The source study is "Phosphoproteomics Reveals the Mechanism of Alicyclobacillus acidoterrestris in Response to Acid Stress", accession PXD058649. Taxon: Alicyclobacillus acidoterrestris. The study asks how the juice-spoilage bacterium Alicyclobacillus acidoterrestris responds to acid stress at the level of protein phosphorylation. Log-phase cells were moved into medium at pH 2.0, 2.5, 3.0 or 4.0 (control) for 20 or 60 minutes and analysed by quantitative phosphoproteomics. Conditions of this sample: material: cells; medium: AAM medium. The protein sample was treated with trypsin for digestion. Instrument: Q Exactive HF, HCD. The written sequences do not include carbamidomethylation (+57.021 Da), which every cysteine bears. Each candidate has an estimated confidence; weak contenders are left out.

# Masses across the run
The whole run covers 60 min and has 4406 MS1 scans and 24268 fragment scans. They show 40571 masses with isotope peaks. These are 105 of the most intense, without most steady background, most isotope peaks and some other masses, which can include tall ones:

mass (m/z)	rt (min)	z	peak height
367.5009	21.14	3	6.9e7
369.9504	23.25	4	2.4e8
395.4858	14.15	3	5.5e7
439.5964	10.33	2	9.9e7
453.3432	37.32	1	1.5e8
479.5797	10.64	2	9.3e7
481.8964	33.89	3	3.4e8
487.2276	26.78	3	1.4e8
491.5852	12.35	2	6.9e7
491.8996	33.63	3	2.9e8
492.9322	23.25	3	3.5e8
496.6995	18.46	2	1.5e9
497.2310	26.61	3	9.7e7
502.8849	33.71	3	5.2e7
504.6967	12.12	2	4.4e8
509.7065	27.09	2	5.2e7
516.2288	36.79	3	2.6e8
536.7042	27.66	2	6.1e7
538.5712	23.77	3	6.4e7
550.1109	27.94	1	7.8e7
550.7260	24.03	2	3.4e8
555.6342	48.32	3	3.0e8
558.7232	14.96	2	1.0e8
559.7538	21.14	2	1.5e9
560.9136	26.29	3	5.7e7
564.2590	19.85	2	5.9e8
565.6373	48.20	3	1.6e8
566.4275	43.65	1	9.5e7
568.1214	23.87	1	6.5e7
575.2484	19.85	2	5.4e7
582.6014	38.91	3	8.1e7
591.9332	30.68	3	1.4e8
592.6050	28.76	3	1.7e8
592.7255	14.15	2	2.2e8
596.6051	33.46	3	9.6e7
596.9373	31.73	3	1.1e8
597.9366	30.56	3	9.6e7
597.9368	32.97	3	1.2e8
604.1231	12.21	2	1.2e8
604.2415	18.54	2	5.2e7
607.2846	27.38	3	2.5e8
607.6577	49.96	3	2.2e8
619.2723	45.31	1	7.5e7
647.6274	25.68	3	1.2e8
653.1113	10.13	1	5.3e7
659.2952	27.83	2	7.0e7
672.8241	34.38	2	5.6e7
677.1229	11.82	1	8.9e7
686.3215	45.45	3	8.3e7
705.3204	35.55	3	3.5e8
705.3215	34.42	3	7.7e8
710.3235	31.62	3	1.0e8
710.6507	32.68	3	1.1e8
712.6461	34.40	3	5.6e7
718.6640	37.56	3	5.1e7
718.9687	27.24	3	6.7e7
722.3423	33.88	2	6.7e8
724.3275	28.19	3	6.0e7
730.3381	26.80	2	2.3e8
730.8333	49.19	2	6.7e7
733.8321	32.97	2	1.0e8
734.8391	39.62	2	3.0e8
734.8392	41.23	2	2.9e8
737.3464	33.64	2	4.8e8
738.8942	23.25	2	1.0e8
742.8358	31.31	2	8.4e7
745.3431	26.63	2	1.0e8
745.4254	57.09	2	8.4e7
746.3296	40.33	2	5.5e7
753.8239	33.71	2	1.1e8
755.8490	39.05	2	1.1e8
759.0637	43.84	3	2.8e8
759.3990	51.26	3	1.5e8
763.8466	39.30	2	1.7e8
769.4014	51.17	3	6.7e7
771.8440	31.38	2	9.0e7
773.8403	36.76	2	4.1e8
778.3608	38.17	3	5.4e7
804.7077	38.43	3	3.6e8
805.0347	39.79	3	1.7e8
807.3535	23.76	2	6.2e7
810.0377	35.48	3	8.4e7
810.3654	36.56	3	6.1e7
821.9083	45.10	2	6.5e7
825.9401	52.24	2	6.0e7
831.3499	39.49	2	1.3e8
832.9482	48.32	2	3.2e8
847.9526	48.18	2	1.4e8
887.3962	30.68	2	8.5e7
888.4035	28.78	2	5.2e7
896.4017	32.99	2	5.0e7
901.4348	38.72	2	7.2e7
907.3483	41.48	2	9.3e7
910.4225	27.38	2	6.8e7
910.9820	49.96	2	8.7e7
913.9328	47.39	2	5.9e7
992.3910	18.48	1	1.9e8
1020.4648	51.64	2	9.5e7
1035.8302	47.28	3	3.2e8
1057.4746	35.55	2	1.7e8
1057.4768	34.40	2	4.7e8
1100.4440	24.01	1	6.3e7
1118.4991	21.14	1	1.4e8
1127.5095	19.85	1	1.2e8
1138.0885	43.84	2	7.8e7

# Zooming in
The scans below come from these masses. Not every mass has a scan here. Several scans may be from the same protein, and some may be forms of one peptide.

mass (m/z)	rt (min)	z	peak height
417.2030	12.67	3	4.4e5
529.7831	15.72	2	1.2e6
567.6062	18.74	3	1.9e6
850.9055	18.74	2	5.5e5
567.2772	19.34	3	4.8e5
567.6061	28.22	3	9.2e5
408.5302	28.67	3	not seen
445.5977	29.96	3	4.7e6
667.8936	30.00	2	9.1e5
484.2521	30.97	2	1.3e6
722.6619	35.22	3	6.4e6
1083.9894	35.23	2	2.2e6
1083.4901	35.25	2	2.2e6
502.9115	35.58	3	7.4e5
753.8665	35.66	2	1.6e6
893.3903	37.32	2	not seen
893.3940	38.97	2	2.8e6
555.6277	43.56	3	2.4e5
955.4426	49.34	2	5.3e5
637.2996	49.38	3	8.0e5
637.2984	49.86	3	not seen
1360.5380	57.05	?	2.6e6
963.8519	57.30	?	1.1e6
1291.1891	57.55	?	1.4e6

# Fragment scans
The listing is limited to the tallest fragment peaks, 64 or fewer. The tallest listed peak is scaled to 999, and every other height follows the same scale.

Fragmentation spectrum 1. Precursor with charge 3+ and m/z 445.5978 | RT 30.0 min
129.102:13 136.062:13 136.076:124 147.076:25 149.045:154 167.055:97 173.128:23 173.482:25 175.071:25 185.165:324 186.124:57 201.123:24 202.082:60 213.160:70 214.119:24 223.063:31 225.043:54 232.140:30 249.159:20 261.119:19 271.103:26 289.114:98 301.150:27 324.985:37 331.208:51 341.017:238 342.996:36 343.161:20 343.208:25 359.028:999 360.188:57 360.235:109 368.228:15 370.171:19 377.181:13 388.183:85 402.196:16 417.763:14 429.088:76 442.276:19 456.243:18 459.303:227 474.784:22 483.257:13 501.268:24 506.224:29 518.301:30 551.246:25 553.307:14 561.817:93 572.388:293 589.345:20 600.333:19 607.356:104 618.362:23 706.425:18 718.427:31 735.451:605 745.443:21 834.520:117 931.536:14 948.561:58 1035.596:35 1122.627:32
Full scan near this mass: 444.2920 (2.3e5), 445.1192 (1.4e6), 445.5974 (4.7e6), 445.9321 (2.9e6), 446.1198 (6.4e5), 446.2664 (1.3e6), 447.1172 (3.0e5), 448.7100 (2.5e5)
Shortlist: {"VLSSNVYIVGRK": 0.99}
Peak annotations: 360.24 is y3 | 459.30 is y4 | 572.39 is y5 | 735.45 is y6 | 368.23 is y6++ | 834.52 is y7 | 417.76 is y7++ | 948.56 is y8 | 474.78 is y8++ | 1035.60 is y9 | 518.30 is y9++ | 1122.63 is y10 | 561.82 is y10++ | 618.36 is y11++ | 213.16 is b2 | 501.27 is b5 | 600.33 is b6 | 129.10 is y1-H2O | 343.21 is y3-NH3 | 442.28 is y4-NH3 | 718.43 is y6-NH3 | 931.54 is y8-NH3 | 553.31 is y10-NH3++ | 483.26 is b5-H2O | 185.17 is a2 | 147.08 is SS-CO internal | 173.13 is LS-CO internal | 175.07 is SS internal | 186.12 is NV-CO internal | 201.12 is LS internal | 202.08 is SN internal | 214.12 is NV internal | 271.10 is SSN-H2O internal | 289.11 is SSN internal | 301.15 is SNV internal | 377.18 is NVY internal | 388.18 is SSNV internal | 402.20 is LSSN internal | 136.08 is imm. Y

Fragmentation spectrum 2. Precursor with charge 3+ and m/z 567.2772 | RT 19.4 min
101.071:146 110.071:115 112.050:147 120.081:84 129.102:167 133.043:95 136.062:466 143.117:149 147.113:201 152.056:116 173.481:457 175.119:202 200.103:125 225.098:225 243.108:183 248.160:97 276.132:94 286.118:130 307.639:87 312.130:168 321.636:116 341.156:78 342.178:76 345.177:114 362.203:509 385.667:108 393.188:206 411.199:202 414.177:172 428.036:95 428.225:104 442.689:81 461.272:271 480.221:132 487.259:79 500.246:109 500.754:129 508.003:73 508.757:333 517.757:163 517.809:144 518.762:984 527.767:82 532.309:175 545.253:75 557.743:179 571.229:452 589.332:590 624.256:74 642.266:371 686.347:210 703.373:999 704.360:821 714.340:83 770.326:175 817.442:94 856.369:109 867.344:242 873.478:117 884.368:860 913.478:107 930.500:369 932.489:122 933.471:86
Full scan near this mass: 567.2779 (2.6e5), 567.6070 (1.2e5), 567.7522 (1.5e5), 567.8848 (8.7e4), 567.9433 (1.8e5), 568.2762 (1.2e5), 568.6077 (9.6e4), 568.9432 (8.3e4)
Shortlist: {"SHSVCAQGGINGAVNTK": 0.99}
Peak annotations: 147.11 is y1 | 248.16 is y2 | 362.20 is y3 | 461.27 is y4 | 532.31 is y5 | 589.33 is y6 | 703.37 is y7 | 873.48 is y9 | 930.50 is y10 | 225.10 is b2 | 312.13 is b3 | 411.20 is b4 | 571.23 is b5 | 286.12 is b5++ | 642.27 is b6 | 321.64 is b6++ | 770.33 is b7 | 385.67 is b7++ | 414.18 is b8++ | 884.37 is b9 | 442.69 is b9++ | 129.10 is y1-H2O | 345.18 is y3-NH3 | 686.35 is y7-NH3 | 913.48 is y10-NH3 | 393.19 is b4-H2O | 624.26 is b6-H2O | 867.34 is b9-NH3 | 856.37 is a9 | 200.10 is AQ internal | 243.11 is QGG internal | 342.18 is GGIN internal | 101.07 is imm. Q | 110.07 is imm. H | 133.04 is imm. C(cam)

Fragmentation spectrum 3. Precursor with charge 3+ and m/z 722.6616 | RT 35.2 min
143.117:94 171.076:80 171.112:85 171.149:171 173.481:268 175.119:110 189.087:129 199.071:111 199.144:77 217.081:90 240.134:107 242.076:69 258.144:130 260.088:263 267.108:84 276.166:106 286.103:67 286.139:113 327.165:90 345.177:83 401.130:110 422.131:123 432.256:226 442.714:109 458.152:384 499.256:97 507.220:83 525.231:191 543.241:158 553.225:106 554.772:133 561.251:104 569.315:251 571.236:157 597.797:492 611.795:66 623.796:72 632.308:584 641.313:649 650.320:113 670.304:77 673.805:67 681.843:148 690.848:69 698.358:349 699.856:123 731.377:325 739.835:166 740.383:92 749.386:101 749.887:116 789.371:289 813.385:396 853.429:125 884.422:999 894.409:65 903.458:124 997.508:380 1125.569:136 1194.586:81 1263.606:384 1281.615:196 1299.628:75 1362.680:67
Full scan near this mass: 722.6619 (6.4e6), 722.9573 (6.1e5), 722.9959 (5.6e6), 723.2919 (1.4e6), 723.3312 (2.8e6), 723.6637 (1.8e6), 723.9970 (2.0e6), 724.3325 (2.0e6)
Shortlist: {"ESSDGIVVSS[Phospho]QIADEHGVTR": 0.95, "ESSDGIVVS[Phospho]SQIADEHGVTR": 0.05}
The site of the modification is ambiguous.
Peak annotations, assuming the first: 175.12 is y1 | 276.17 is y2 | 432.26 is y4 | 569.32 is y5 | 698.36 is y6 | 813.39 is y7 | 884.42 is y8 | 442.71 is y8++ | 997.51 is y9 | 499.26 is y9++ | 1125.57 is y10 | 739.84 is y13++ | 789.37 is y14++ | 217.08 is b2 | 554.77 is y10-NH3++ | 1194.59 is y11-H3PO4 | 597.80 is y11-H3PO4++ | 1281.62 is y12-H3PO4 | 641.31 is y12-H3PO4++ | 690.85 is y13-H3PO4++ | 740.38 is y14-H3PO4++ | 199.07 is b2-H2O | 286.10 is b3-H2O | 401.13 is b4-H2O | 458.15 is b5-H2O | 571.24 is b6-H2O | 670.30 is b7-H2O | 189.09 is a2 | 143.12 is GI-CO internal | 171.11 is GI internal | 171.15 is VV-CO internal | 199.14 is VV internal | 240.13 is GVT-H2O internal | 242.08 is SDG-H2O internal | 258.14 is GVT internal | 260.09 is SDG internal | 267.11 is EH internal | 286.14 is DGI internal

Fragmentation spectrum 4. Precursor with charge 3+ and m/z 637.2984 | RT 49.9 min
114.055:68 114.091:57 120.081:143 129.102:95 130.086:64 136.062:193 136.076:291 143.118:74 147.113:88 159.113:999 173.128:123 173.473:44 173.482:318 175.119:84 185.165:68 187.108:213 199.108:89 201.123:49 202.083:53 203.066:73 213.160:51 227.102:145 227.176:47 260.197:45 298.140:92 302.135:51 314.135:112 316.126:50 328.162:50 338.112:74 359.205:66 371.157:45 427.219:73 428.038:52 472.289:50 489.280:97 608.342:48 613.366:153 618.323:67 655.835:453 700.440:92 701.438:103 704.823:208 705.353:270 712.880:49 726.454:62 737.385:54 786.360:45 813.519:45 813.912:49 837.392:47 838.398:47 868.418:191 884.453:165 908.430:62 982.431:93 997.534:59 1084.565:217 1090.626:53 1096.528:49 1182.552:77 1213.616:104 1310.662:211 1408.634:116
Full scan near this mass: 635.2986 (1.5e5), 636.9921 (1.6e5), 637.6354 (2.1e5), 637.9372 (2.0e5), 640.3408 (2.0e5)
Shortlist: {"SVDSLPESLFES[Phospho]YTKK": 0.60, "SVDSLPESLFESYT[Phospho]KK": 0.35}
The site of the modification is ambiguous.
Peak annotations, assuming the first: 147.11 is y1 | 982.43 is y7 | 1182.55 is y9 | 1408.63 is y11 | 704.82 is y11++ | 187.11 is b2 | 302.14 is b3 | 129.10 is y1-H2O | 130.09 is y1-NH3 | 608.34 is y5-H3PO4 | 737.39 is y6-H3PO4 | 884.45 is y7-H3PO4 | 997.53 is y8-H3PO4 | 1084.57 is y9-H3PO4 | 1213.62 is y10-H3PO4 | 1310.66 is y11-H3PO4 | 655.84 is y11-H3PO4++ | 371.16 is b4-H2O | 159.11 is a2 | 173.13 is SL-CO internal | 199.11 is PE-CO internal | 201.12 is SL internal | 203.07 is DS internal | 227.10 is PE internal | 314.14 is PES internal | 427.22 is SLPE internal | 120.08 is imm. F | 136.08 is imm. Y

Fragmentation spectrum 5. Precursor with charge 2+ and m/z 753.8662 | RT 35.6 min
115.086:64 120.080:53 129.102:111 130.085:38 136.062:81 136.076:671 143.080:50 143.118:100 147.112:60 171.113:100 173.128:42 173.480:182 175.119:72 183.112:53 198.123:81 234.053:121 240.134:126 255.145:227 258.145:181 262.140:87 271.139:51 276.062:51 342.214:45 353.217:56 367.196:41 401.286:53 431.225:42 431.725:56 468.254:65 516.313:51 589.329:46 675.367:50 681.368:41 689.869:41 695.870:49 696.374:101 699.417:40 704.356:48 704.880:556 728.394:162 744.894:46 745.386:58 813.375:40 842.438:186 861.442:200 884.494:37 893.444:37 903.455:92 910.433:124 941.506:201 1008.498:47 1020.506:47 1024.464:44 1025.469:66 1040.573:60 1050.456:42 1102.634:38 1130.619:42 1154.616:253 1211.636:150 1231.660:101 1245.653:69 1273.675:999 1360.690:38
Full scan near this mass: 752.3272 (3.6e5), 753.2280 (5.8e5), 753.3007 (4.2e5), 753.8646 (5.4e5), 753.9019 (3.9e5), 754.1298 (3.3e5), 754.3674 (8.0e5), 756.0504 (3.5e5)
Shortlist: {"S[Phospho]KGNVVNPDDIIR": 0.99}
Peak annotations: 175.12 is y1 | 401.29 is y3 | 516.31 is y4 | 728.39 is y6 | 842.44 is y7 | 941.51 is y8 | 1040.57 is y9 | 1154.62 is y10 | 1211.64 is y11 | 198.12 is b2-H3PO4 | 255.15 is b3-H3PO4 | 468.25 is b5-H3PO4 | 681.37 is b7-H3PO4 | 893.44 is b9-H3PO4 | 704.88 is p-H3PO4++ | 271.14 is GNV internal

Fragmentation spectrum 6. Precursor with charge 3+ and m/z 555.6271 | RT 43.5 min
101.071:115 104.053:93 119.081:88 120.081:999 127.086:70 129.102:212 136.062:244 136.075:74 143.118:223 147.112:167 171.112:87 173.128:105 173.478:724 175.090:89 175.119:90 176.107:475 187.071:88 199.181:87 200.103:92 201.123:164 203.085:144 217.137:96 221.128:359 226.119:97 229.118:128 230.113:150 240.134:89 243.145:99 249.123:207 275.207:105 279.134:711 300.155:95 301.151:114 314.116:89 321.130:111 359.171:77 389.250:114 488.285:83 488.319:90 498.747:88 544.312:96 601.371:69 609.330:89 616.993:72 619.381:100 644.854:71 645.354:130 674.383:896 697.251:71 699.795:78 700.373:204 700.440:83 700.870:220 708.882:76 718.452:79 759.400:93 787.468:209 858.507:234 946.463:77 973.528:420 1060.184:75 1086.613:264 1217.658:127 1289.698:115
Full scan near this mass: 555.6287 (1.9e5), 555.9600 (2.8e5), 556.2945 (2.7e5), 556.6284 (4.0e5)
Shortlist: {"FTQAMLDALGEVNKK": 0.99}
Peak annotations: 147.11 is y1 | 275.21 is y2 | 389.25 is y3 | 488.32 is y4 | 674.38 is y6 | 787.47 is y7 | 858.51 is y8 | 973.53 is y9 | 1086.61 is y10 | 1217.66 is y11 | 609.33 is y11++ | 644.85 is y12++ | 708.88 is y13++ | 759.40 is y14++ | 249.12 is b2 | 129.10 is y1-H2O | 700.37 is y13-NH3++ | 359.17 is b3-H2O | 221.13 is a2 | 143.12 is LG-CO internal | 171.11 is LG internal | 175.09 is AM-CO internal | 187.07 is DA internal | 200.10 is QA internal | 201.12 is LD-CO internal | 203.09 is AM internal | 229.12 is LD internal | 230.11 is TQ internal | 243.15 is NK internal | 300.16 is LDA internal | 301.15 is TQA internal | 101.07 is imm. Q | 104.05 is imm. M | 120.08 is imm. F | 700.87 is y13-NH3++ isotope

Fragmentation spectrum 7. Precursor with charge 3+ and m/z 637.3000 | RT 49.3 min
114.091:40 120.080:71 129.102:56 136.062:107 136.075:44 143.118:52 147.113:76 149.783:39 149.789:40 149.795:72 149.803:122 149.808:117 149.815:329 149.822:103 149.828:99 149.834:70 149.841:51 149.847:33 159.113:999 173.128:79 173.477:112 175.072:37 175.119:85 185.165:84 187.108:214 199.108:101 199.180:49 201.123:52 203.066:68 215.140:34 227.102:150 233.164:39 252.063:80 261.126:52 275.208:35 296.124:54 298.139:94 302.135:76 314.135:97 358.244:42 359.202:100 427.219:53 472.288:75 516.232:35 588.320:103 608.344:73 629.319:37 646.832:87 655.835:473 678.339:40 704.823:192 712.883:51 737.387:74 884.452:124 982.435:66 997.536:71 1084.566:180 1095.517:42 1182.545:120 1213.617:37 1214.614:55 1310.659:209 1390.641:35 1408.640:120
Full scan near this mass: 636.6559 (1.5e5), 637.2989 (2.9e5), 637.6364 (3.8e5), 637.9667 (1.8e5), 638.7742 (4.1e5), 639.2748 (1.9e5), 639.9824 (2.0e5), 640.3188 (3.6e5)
Shortlist: {"SVDSLPESLFESYT[Phospho]KK": 0.80, "SVDSLPESLFES[Phospho]YTKK": 0.20}
The site of the modification is ambiguous.
Peak annotations, assuming the first: 147.11 is y1 | 275.21 is y2 | 982.44 is y7 | 1095.52 is y8 | 1182.55 is y9 | 1408.64 is y11 | 704.82 is y11++ | 187.11 is b2 | 302.14 is b3 | 129.10 is y1-H2O | 358.24 is y3-H3PO4 | 608.34 is y5-H3PO4 | 737.39 is y6-H3PO4 | 884.45 is y7-H3PO4 | 997.54 is y8-H3PO4 | 1084.57 is y9-H3PO4 | 1213.62 is y10-H3PO4 | 1310.66 is y11-H3PO4 | 1390.64 is y11-H2O | 655.84 is y11-H3PO4++ | 159.11 is a2 | 173.13 is SL-CO internal | 175.07 is DS-CO internal | 199.11 is PE-CO internal | 201.12 is SL internal | 203.07 is DS internal | 227.10 is PE internal | 296.12 is PES-H2O internal | 314.14 is PES internal | 427.22 is SLPE internal | 120.08 is imm. F | 136.08 is imm. Y | 1214.61 is y10-H3PO4 isotope

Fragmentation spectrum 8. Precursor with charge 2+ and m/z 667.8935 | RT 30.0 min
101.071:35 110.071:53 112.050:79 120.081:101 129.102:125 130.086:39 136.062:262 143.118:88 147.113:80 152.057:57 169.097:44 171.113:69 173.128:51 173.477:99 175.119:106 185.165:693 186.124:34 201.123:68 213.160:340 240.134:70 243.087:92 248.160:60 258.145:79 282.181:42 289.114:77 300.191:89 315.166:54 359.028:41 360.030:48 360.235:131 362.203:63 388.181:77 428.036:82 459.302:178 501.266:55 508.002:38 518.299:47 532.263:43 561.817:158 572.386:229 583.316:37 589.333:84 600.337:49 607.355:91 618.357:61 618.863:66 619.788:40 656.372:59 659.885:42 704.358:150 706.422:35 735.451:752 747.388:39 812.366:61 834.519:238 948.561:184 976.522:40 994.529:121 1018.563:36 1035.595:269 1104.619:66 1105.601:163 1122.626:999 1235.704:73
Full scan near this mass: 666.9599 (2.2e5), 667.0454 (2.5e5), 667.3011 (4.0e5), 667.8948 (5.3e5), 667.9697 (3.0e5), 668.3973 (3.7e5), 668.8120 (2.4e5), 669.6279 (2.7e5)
The same neutral mass as scan 1, in a different charge state and at about the same time. Recurring here: that scan's y6, y7, y8, y9, y9++, y10, y10++ and y11++.
Shortlist: {"VLSSNVYIVGRK": 0.99}
Peak annotations: 147.11 is y1 | 360.24 is y3 | 459.30 is y4 | 572.39 is y5 | 735.45 is y6 | 834.52 is y7 | 948.56 is y8 | 1035.60 is y9 | 518.30 is y9++ | 1122.63 is y10 | 561.82 is y10++ | 1235.70 is y11 | 618.36 is y11++ | 213.16 is b2 | 300.19 is b3 | 501.27 is b5 | 600.34 is b6 | 129.10 is y1-H2O | 130.09 is y1-NH3 | 1018.56 is y9-NH3 | 1104.62 is y10-H2O | 1105.60 is y10-NH3 | 282.18 is b3-H2O | 185.17 is a2 | 173.13 is LS-CO internal | 201.12 is LS internal | 289.11 is SSN internal | 388.18 is SSNV internal | 618.86 is y11++ isotope

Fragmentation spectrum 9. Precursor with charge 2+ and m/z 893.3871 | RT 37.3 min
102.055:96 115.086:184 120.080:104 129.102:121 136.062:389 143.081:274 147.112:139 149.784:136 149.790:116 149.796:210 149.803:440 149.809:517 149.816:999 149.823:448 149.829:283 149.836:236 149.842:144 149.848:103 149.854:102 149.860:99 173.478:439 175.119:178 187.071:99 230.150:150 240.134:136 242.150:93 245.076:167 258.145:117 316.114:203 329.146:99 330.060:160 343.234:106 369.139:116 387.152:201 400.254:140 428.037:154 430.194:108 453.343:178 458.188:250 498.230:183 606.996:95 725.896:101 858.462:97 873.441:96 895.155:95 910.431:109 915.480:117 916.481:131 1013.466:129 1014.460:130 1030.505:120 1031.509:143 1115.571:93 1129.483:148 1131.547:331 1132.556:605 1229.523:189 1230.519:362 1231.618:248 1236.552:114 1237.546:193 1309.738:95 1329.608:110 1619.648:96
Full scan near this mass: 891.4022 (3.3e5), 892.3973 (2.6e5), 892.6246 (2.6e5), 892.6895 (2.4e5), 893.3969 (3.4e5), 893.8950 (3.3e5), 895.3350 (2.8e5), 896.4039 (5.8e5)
Shortlist: {"AAEDAVTDGDTLEGLT[Phospho]K": 0.90}
Peak annotations: 147.11 is y1 | 498.23 is y4 | 1229.52 is y11 | 143.08 is b2 | 387.15 is b4 | 458.19 is b5 | 129.10 is y1-H2O | 230.15 is y2-H3PO4 | 343.23 is y3-H3PO4 | 400.25 is y4-H3PO4 | 858.46 is y8-H3PO4 | 915.48 is y9-H3PO4 | 1030.51 is y10-H3PO4 | 1131.55 is y11-H3PO4 | 369.14 is b4-H2O | 115.09 is a2 | 430.19 is a5 | 316.11 is AED internal | 102.06 is imm. E | 916.48 is y9-H3PO4 isotope | 1031.51 is y10-H3PO4 isotope

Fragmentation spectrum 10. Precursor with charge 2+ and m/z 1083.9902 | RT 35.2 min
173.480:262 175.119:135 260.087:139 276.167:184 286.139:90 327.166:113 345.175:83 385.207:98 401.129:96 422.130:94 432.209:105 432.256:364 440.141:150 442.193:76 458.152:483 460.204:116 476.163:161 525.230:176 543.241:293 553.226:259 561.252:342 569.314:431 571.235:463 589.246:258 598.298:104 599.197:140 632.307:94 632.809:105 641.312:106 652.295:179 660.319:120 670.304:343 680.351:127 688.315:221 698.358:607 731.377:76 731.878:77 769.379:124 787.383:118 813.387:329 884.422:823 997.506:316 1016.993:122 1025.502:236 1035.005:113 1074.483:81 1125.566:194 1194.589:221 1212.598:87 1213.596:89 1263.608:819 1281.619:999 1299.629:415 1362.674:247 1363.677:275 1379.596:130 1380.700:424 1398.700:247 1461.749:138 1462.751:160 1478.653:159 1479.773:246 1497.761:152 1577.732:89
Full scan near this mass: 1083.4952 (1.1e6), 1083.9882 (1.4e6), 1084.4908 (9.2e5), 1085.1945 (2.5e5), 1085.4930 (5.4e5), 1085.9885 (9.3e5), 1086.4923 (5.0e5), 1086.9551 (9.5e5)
Shortlist: {"ESSDGIVVSS[Phospho]QIADEHGVTR isolated at M+1": 0.75, "ESSDGIVVS[Phospho]SQIADEHGVTR isolated at M+1": 0.25}
The site of the modification is ambiguous.
Peak annotations, assuming the first: 175.12 is y1 | 276.17 is y2 | 432.26 is y4 | 569.31 is y5 | 698.36 is y6 | 813.39 is y7 | 884.42 is y8 | 997.51 is y9 | 1125.57 is y10 | 1379.60 is y12 | 1478.65 is y13 | 1577.73 is y14 | 476.16 is b5 | 589.25 is b6 | 688.32 is b7 | 787.38 is b8 | 680.35 is y6-H2O | 1194.59 is y11-H3PO4 | 1281.62 is y12-H3PO4 | 641.31 is y12-H3PO4++ | 401.13 is b4-H2O | 458.15 is b5-H2O | 571.24 is b6-H2O | 670.30 is b7-H2O | 769.38 is b8-H2O | 561.25 is a6 | 660.32 is a7 | 1074.48 is p-H2O++ | 260.09 is SDG internal | 286.14 is DGI internal | 385.21 is DGIV internal

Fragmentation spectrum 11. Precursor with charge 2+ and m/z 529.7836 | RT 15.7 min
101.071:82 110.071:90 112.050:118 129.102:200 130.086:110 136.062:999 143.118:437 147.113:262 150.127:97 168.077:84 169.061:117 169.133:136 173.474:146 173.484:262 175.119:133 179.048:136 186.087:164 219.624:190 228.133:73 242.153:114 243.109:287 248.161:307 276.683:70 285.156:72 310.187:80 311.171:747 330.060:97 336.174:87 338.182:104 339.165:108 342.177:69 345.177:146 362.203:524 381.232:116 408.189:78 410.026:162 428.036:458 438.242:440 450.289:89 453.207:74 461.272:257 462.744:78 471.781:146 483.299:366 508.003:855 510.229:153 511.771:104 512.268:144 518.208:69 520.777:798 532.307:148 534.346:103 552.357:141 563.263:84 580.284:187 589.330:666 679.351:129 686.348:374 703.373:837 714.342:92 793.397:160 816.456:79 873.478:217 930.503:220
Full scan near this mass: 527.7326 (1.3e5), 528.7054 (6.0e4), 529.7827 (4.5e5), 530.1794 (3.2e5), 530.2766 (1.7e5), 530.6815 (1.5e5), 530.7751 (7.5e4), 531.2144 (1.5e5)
Compared with scan 2, the neutral mass is about 641.26 Da lighter. Shared peaks include that scan's y2, y3, y4, y5, y6, y7, y9 and y10. Shifted by that mass: scan 2's b9 to 243.11 (b3 here).
Shortlist: {"QGGINGAVNTK": 0.99}
Peak annotations: 147.11 is y1 | 248.16 is y2 | 362.20 is y3 | 461.27 is y4 | 532.31 is y5 | 589.33 is y6 | 703.37 is y7 | 816.46 is y8 | 873.48 is y9 | 930.50 is y10 | 186.09 is b2 | 243.11 is b3 | 129.10 is y1-H2O | 130.09 is y1-NH3 | 345.18 is y3-NH3 | 686.35 is y7-NH3 | 168.08 is b2-H2O | 169.06 is b2-NH3 | 338.18 is b4-H2O | 339.17 is b4-NH3 | 453.21 is b5-NH3 | 510.23 is b6-NH3 | 580.28 is b7-H2O | 679.35 is b8-H2O | 793.40 is b9-H2O | 101.07 is a1 | 520.78 is p-H2O++ | 228.13 is IN internal | 285.16 is GIN internal | 342.18 is GGIN internal

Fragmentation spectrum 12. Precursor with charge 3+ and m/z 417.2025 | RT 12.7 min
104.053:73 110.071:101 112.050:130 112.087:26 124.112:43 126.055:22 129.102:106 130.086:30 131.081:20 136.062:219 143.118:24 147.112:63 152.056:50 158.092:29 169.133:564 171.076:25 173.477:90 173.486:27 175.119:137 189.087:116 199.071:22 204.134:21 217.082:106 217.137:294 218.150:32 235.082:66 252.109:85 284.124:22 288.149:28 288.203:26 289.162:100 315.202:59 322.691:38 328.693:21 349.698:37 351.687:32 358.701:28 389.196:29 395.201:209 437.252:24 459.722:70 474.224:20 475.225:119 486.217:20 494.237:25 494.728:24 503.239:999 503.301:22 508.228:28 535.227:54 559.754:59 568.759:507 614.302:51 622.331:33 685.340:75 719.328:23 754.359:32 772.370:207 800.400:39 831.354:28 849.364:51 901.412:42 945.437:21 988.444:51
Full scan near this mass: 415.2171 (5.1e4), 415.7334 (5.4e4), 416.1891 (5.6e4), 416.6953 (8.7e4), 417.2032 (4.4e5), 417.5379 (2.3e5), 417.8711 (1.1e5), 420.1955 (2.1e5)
Shortlist: {"LMSESARGEGGR": 0.99}
Peak annotations: 175.12 is y1 | 289.16 is y3 | 475.23 is y5 | 351.69 is y7++ | 395.20 is y8++ | 459.72 is y9++ | 503.24 is y10++ | 568.76 is y11++ | 158.09 is y1-NH3 | 614.30 is y6-NH3 | 685.34 is y7-NH3 | 772.37 is y8-NH3 | 901.41 is y9-NH3 | 988.44 is y10-NH3 | 494.24 is y10-H2O++ | 494.73 is y10-NH3++ | 559.75 is y11-H2O++ | 217.14 is a2 | 189.09 is SE-CO internal | 199.07 is SE-H2O internal | 217.08 is SE internal | 104.05 is imm. M | 112.09 is imm. R-NH3

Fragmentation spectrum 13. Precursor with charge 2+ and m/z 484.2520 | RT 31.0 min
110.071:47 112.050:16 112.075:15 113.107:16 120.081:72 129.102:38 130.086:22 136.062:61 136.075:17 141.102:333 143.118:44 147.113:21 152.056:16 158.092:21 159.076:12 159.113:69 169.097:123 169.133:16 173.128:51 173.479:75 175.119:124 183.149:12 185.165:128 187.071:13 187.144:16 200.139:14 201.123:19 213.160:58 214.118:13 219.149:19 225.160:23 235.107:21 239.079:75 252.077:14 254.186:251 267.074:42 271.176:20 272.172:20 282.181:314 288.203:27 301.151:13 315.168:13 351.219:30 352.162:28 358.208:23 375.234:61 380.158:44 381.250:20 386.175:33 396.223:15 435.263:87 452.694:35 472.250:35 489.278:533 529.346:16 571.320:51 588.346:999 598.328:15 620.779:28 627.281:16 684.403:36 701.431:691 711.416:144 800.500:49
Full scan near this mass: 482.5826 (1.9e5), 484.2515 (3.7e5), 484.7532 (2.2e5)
Shortlist: {"S[Phospho]VIVNSIR": 0.99}
Peak annotations: 175.12 is y1 | 288.20 is y2 | 375.23 is y3 | 489.28 is y4 | 588.35 is y5 | 701.43 is y6 | 351.22 is y6++ | 800.50 is y7 | 267.07 is b2 | 380.16 is b3 | 158.09 is y1-NH3 | 271.18 is y2-NH3 | 358.21 is y3-NH3 | 472.25 is y4-NH3 | 571.32 is y5-NH3 | 684.40 is y6-NH3 | 169.10 is b2-H3PO4 | 282.18 is b3-H3PO4 | 381.25 is b4-H3PO4 | 239.08 is a2 | 352.16 is a3 | 435.26 is p-H3PO4++ | 173.13 is SI-CO internal | 185.17 is VI-CO internal | 201.12 is SI internal | 213.16 is VI internal | 214.12 is VN internal | 301.15 is VNS internal | 315.17 is NSI internal

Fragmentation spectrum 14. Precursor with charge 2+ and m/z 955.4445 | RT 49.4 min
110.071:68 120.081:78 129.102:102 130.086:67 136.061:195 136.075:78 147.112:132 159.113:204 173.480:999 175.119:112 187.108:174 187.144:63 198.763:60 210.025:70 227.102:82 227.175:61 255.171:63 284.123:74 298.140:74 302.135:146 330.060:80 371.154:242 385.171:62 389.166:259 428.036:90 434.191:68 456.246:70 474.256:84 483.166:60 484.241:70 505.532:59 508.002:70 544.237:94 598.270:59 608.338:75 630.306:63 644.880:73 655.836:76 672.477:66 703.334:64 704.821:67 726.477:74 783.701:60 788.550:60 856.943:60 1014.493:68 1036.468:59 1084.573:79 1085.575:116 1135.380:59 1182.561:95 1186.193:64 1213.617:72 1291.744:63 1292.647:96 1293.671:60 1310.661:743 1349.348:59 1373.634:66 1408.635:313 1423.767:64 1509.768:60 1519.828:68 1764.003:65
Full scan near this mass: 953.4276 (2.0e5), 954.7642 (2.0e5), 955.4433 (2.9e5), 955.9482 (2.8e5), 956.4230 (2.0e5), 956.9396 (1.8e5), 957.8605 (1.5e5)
Shortlist: {"SVDSLPESLFES[Phospho]YTKK": 0.70, "SVDSLPESLFESYT[Phospho]KK": 0.25}
The site of the modification is ambiguous.
Peak annotations, assuming the first: 147.11 is y1 | 1408.64 is y11 | 704.82 is y11++ | 187.11 is b2 | 302.14 is b3 | 389.17 is b4 | 129.10 is y1-H2O | 130.09 is y1-NH3 | 608.34 is y5-H3PO4 | 1084.57 is y9-H3PO4 | 1213.62 is y10-H3PO4 | 1310.66 is y11-H3PO4 | 655.84 is y11-H3PO4++ | 284.12 is b3-H2O | 371.15 is b4-H2O | 484.24 is b5-H2O | 159.11 is a2 | 227.10 is PE internal | 120.08 is imm. F | 136.08 is imm. Y

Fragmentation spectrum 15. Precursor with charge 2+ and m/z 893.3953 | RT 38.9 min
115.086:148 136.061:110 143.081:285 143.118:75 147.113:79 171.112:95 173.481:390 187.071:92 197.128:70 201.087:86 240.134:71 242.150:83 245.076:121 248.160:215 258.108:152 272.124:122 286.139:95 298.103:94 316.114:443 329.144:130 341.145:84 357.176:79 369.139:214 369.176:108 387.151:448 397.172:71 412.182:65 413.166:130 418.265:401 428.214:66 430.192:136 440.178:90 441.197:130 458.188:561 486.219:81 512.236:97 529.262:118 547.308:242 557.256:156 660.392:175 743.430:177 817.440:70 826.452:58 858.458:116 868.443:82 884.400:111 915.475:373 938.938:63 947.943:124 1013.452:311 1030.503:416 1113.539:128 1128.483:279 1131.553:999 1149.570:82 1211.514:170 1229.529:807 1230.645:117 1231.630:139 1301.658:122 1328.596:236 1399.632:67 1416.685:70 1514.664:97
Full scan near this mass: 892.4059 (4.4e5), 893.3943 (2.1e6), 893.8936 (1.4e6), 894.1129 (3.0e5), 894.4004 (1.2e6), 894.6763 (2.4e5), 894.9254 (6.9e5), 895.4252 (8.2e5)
The same precursor as scan 9, but 2 min later. A modification may sit on another residue here, which would move the fragments between the two sites. The peaks in common include that scan's b2, b4, b5, y1 and y11.
Shortlist: {"AAEDAVTDGDT[Phospho]LEGLTK": 0.99}
Peak annotations: 147.11 is y1 | 248.16 is y2 | 418.27 is y4 | 547.31 is y5 | 660.39 is y6 | 1013.45 is y9 | 1128.48 is y10 | 1229.53 is y11 | 1328.60 is y12 | 1399.63 is y13 | 1514.66 is y14 | 143.08 is b2 | 272.12 is b3 | 387.15 is b4 | 458.19 is b5 | 557.26 is b6 | 743.43 is y7-H3PO4 | 858.46 is y8-H3PO4 | 915.48 is y9-H3PO4 | 1030.50 is y10-H3PO4 | 1131.55 is y11-H3PO4 | 1211.51 is y11-H2O | 1301.66 is y13-H3PO4 | 1416.69 is y14-H3PO4 | 369.14 is b4-H2O | 440.18 is b5-H2O | 115.09 is a2 | 430.19 is a5 | 529.26 is a6 | 143.12 is AV-CO internal | 171.11 is AV internal | 187.07 is DA internal | 201.09 is AE internal | 245.08 is ED internal | 286.14 is DAV internal | 298.10 is AED-H2O internal | 316.11 is AED internal

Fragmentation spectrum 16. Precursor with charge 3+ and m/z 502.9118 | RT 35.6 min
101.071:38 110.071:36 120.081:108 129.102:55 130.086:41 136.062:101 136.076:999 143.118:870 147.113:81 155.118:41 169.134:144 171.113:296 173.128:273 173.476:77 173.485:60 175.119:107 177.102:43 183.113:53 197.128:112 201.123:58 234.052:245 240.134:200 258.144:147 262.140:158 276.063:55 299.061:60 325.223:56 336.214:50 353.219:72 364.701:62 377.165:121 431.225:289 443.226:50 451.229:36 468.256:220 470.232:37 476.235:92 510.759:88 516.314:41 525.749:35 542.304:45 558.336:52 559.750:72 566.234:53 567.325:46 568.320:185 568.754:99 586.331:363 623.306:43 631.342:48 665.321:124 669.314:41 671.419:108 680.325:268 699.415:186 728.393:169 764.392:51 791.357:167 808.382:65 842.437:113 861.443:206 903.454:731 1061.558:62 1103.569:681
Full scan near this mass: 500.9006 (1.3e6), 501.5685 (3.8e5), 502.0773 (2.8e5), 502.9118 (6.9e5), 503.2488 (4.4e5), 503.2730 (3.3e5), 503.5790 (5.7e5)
Same neutral mass as scan 5, at another charge and at about the same time. Recurring here: that scan's y1, y4, y6 and y7.
Shortlist: {"S[Phospho]KGNVVNPDDIIR": 0.90}
Peak annotations: 175.12 is y1 | 516.31 is y4 | 631.34 is y5 | 728.39 is y6 | 364.70 is y6++ | 842.44 is y7 | 566.23 is b5 | 468.26 is b5-H3PO4 | 567.33 is b6-H3PO4

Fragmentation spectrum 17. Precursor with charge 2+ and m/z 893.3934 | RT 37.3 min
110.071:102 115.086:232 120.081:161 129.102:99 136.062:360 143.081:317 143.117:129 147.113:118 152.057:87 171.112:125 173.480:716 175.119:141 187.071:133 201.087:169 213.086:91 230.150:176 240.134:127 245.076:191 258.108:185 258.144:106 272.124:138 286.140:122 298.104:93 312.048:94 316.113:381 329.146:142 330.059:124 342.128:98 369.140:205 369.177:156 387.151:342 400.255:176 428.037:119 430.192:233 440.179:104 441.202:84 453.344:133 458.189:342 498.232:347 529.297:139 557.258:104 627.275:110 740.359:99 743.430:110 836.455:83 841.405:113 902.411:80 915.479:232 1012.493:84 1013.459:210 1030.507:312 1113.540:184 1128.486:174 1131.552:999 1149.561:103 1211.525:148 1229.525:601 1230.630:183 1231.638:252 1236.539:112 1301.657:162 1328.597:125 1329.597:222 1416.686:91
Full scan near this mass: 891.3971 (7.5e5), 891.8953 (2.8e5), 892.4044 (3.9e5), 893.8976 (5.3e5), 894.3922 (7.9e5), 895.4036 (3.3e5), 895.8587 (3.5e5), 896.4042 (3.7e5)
Same precursor as scan 15, but 2 min earlier. A modification may sit on another residue here, which would move the fragments between the two sites. The peaks in common include scan 15's b4, b5, b6, y1, y9, y10, y11 and y12.
Shortlist: {"AAEDAVTDGDTLEGLT[Phospho]K": 0.99}
Peak annotations: 147.11 is y1 | 498.23 is y4 | 627.28 is y5 | 740.36 is y6 | 841.41 is y7 | 1013.46 is y9 | 1128.49 is y10 | 1229.53 is y11 | 1328.60 is y12 | 143.08 is b2 | 272.12 is b3 | 387.15 is b4 | 458.19 is b5 | 557.26 is b6 | 129.10 is y1-H2O | 230.15 is y2-H3PO4 | 400.26 is y4-H3PO4 | 529.30 is y5-H3PO4 | 743.43 is y7-H3PO4 | 915.48 is y9-H3PO4 | 1030.51 is y10-H3PO4 | 1131.55 is y11-H3PO4 | 1211.53 is y11-H2O | 1230.63 is y12-H3PO4 | 1301.66 is y13-H3PO4 | 1416.69 is y14-H3PO4 | 369.14 is b4-H2O | 440.18 is b5-H2O | 115.09 is a2 | 430.19 is a5 | 143.12 is AV-CO internal | 171.11 is AV internal | 187.07 is DA internal | 201.09 is AE internal | 245.08 is ED internal | 286.14 is DAV internal | 298.10 is AED-H2O internal | 316.11 is AED internal | 1231.64 is y12-H3PO4 isotope

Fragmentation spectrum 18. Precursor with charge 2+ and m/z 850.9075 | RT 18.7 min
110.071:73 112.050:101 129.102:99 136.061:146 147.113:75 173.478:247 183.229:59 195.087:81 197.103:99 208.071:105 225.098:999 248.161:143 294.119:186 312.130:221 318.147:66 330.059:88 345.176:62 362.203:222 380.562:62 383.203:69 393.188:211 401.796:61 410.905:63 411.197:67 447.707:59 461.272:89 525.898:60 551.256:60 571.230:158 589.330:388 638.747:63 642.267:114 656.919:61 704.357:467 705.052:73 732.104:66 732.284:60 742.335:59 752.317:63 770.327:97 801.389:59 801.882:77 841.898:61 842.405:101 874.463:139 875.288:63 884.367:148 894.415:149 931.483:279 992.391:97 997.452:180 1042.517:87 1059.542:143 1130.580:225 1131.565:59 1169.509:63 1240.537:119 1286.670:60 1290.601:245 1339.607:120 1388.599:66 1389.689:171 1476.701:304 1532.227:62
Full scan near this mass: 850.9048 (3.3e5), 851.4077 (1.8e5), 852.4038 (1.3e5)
Compared with scan 2, the neutral mass is about 0.99 Da heavier. Shared peaks include scan 2's b6, b7, b9, y1, y2, y3, y4 and y6. Shifted by that mass: that scan's y7 to 704.36, y9 to 874.46, y10 to 931.48.
Shortlist: {"SHSVCAQGGIN[Deamidated]GAVNTK": 0.99}
Peak annotations: 147.11 is y1 | 248.16 is y2 | 362.20 is y3 | 461.27 is y4 | 589.33 is y6 | 704.36 is y7 | 874.46 is y9 | 931.48 is y10 | 1059.54 is y11 | 1130.58 is y12 | 1290.60 is y13 | 1389.69 is y14 | 1476.70 is y15 | 225.10 is b2 | 312.13 is b3 | 411.20 is b4 | 571.23 is b5 | 642.27 is b6 | 770.33 is b7 | 884.37 is b9 | 997.45 is b10 | 1169.51 is b12 | 1240.54 is b13 | 1339.61 is b14 | 129.10 is y1-H2O | 345.18 is y3-NH3 | 1042.52 is y11-NH3 | 294.12 is b3-H2O | 393.19 is b4-H2O | 752.32 is b7-H2O | 197.10 is a2 | 383.20 is a4 | 742.34 is a7 | 841.90 is p-H2O++ | 110.07 is imm. H | 842.41 is p-H2O++ isotope

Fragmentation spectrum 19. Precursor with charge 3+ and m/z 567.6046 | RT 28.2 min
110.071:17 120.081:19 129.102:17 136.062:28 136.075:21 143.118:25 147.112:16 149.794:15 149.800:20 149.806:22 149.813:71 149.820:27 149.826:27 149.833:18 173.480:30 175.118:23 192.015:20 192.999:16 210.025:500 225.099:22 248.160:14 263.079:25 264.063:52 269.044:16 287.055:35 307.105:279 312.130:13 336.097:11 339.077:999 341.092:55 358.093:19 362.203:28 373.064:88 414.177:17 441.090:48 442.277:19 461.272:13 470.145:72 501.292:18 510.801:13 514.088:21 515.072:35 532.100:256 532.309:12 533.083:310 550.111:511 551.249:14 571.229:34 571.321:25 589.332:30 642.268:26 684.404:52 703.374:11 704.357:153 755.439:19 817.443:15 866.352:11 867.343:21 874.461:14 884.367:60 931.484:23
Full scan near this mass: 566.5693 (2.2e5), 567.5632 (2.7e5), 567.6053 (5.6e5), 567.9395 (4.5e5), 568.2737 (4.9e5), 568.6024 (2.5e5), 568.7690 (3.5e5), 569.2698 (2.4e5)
The same neutral mass as scan 18, at another charge, but 9 min later. Shared peaks include that scan's y1, y2, y3, y4, y6, y7, y9 and y10.
Shortlist: {"SHSVCAQGGIN[Deamidated]GAVNTK": 0.90}
Peak annotations: 147.11 is y1 | 248.16 is y2 | 362.20 is y3 | 461.27 is y4 | 532.31 is y5 | 589.33 is y6 | 704.36 is y7 | 817.44 is y8 | 874.46 is y9 | 931.48 is y10 | 225.10 is b2 | 312.13 is b3 | 571.23 is b5 | 642.27 is b6 | 414.18 is b8++ | 884.37 is b9 | 129.10 is y1-H2O | 571.32 is y6-H2O | 866.35 is b9-H2O | 867.34 is b9-NH3 | 110.07 is imm. H

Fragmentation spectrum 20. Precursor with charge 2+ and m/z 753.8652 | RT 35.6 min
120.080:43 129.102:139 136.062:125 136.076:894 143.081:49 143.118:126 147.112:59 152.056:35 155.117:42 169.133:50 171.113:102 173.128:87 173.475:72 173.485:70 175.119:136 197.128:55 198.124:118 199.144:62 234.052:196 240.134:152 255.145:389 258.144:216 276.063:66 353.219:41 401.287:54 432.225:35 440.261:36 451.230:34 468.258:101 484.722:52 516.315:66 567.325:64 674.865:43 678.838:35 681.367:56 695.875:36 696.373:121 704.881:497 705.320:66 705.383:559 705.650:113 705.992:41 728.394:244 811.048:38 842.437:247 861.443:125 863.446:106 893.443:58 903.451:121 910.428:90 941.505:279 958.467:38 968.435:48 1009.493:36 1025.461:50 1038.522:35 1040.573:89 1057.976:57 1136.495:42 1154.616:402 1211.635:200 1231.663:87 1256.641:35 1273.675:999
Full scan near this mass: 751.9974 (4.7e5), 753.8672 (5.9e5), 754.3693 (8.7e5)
The same precursor as scan 5 and at about the same time. The peaks in common include scan 5's y3, y4, y6, y7, y8, y9, y10 and y11.
Shortlist: {"S[Phospho]KGNVVNPDDIIR": 0.90}
Peak annotations: 175.12 is y1 | 401.29 is y3 | 516.32 is y4 | 728.39 is y6 | 842.44 is y7 | 941.51 is y8 | 1040.57 is y9 | 1154.62 is y10 | 1211.64 is y11 | 198.12 is b2-H3PO4 | 255.15 is b3-H3PO4 | 468.26 is b5-H3PO4 | 567.33 is b6-H3PO4 | 681.37 is b7-H3PO4 | 893.44 is b9-H3PO4 | 704.88 is p-H3PO4++ | 705.38 is p-H3PO4++ isotope

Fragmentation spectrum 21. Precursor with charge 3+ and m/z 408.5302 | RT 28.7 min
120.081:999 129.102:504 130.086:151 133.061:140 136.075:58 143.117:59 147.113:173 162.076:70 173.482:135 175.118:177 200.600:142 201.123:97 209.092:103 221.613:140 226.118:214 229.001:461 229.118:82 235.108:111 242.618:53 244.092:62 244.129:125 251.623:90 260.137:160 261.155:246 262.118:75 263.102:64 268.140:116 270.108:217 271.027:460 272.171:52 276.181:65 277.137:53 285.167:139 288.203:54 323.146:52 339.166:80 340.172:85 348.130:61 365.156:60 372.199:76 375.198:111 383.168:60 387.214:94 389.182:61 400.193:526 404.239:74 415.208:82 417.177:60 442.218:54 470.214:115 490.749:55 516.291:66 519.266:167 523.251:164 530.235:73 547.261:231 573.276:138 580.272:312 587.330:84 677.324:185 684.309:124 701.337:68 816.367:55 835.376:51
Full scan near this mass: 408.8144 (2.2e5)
Shortlist: {"DQRFPGDFNK": 0.99}
Peak annotations: 147.11 is y1 | 261.16 is y2 | 523.25 is y4 | 580.27 is y5 | 677.32 is y6 | 339.17 is y6++ | 490.75 is y8++ | 244.09 is b2 | 400.19 is b3 | 200.60 is b3++ | 547.26 is b4 | 701.34 is b6 | 816.37 is b7 | 129.10 is y1-H2O | 130.09 is y1-NH3 | 244.13 is y2-NH3 | 383.17 is b3-NH3 | 530.24 is b4-NH3 | 684.31 is b6-NH3 | 372.20 is a3 | 519.27 is a4 | 235.11 is DF-CO internal | 262.12 is FN internal | 263.10 is DF internal | 270.11 is PGD internal | 285.17 is QR internal | 417.18 is FPGD internal | 120.08 is imm. F

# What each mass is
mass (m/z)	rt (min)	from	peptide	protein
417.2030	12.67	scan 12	LMSESARGEGGR	sdhA
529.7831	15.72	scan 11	QGGINGAVNTK	sdhA
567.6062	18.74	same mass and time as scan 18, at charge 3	SHSVCAQGGIN[Deamidated]GAVNTK	sdhA
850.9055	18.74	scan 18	SHSVCAQGGIN[Deamidated]GAVNTK	sdhA
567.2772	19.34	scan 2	SHSVCAQGGINGAVNTK	sdhA
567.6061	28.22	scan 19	SHSVCAQGGIN[Deamidated]GAVNTK	sdhA
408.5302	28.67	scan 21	DQRFPGDFNK	codY
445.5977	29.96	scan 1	VLSSNVYIVGRK	codY
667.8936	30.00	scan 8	VLSSNVYIVGRK	codY
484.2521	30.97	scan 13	S[Phospho]VIVNSIR	codY
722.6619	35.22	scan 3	ESSDGIVVSS[Phospho]QIADEHGVTR (site uncertain)	codY
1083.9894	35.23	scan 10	ESSDGIVVSS[Phospho]QIADEHGVTR isolated at M+1 (site uncertain)	codY
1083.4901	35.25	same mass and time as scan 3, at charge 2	ESSDGIVVSS[Phospho]QIADEHGVTR (site uncertain)	codY
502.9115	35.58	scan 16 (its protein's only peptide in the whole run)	S[Phospho]KGNVVNPDDIIR	leuS (rests on one peptide)
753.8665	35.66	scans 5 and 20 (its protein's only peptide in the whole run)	S[Phospho]KGNVVNPDDIIR	leuS (rests on one peptide)
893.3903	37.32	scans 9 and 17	AAEDAVTDGDTLEGLT[Phospho]K	DUF1641 domain-containing protein (T0BWD8)
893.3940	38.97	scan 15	AAEDAVTDGDT[Phospho]LEGLTK	DUF1641 domain-containing protein (T0BWD8)
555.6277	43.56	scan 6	FTQAMLDALGEVNKK	DUF1641 domain-containing protein (T0BWD8)
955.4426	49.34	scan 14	SVDSLPESLFES[Phospho]YTKK (site uncertain)	sdhA
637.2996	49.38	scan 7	SVDSLPESLFESYT[Phospho]KK (site uncertain)	sdhA
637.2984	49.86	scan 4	SVDSLPESLFES[Phospho]YTKK (site uncertain)	sdhA
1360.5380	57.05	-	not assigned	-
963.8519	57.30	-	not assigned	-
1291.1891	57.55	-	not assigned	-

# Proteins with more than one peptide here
- Scans 1, 3, 8, 10, 13 and 21: 4 peptides of Global transcriptional regulator CodY (codY, T0C4N4). These scans cover residues 33-44, 68-77 and 198-225 of its 262 residues.
- Scans 2, 4, 7, 11, 12, 14, 18 and 19: 4 peptides of succinate dehydrogenase (sdhA, T0BYA7). These scans cover residues 40-56, 248-259 and 416-431 of its 586 residues.
- Scans 6, 9, 15 and 17: 2 peptides of DUF1641 domain-containing protein (K1I37_17305, T0BWD8). These scans cover residues 76-92 and 146-160 of its 160 residues.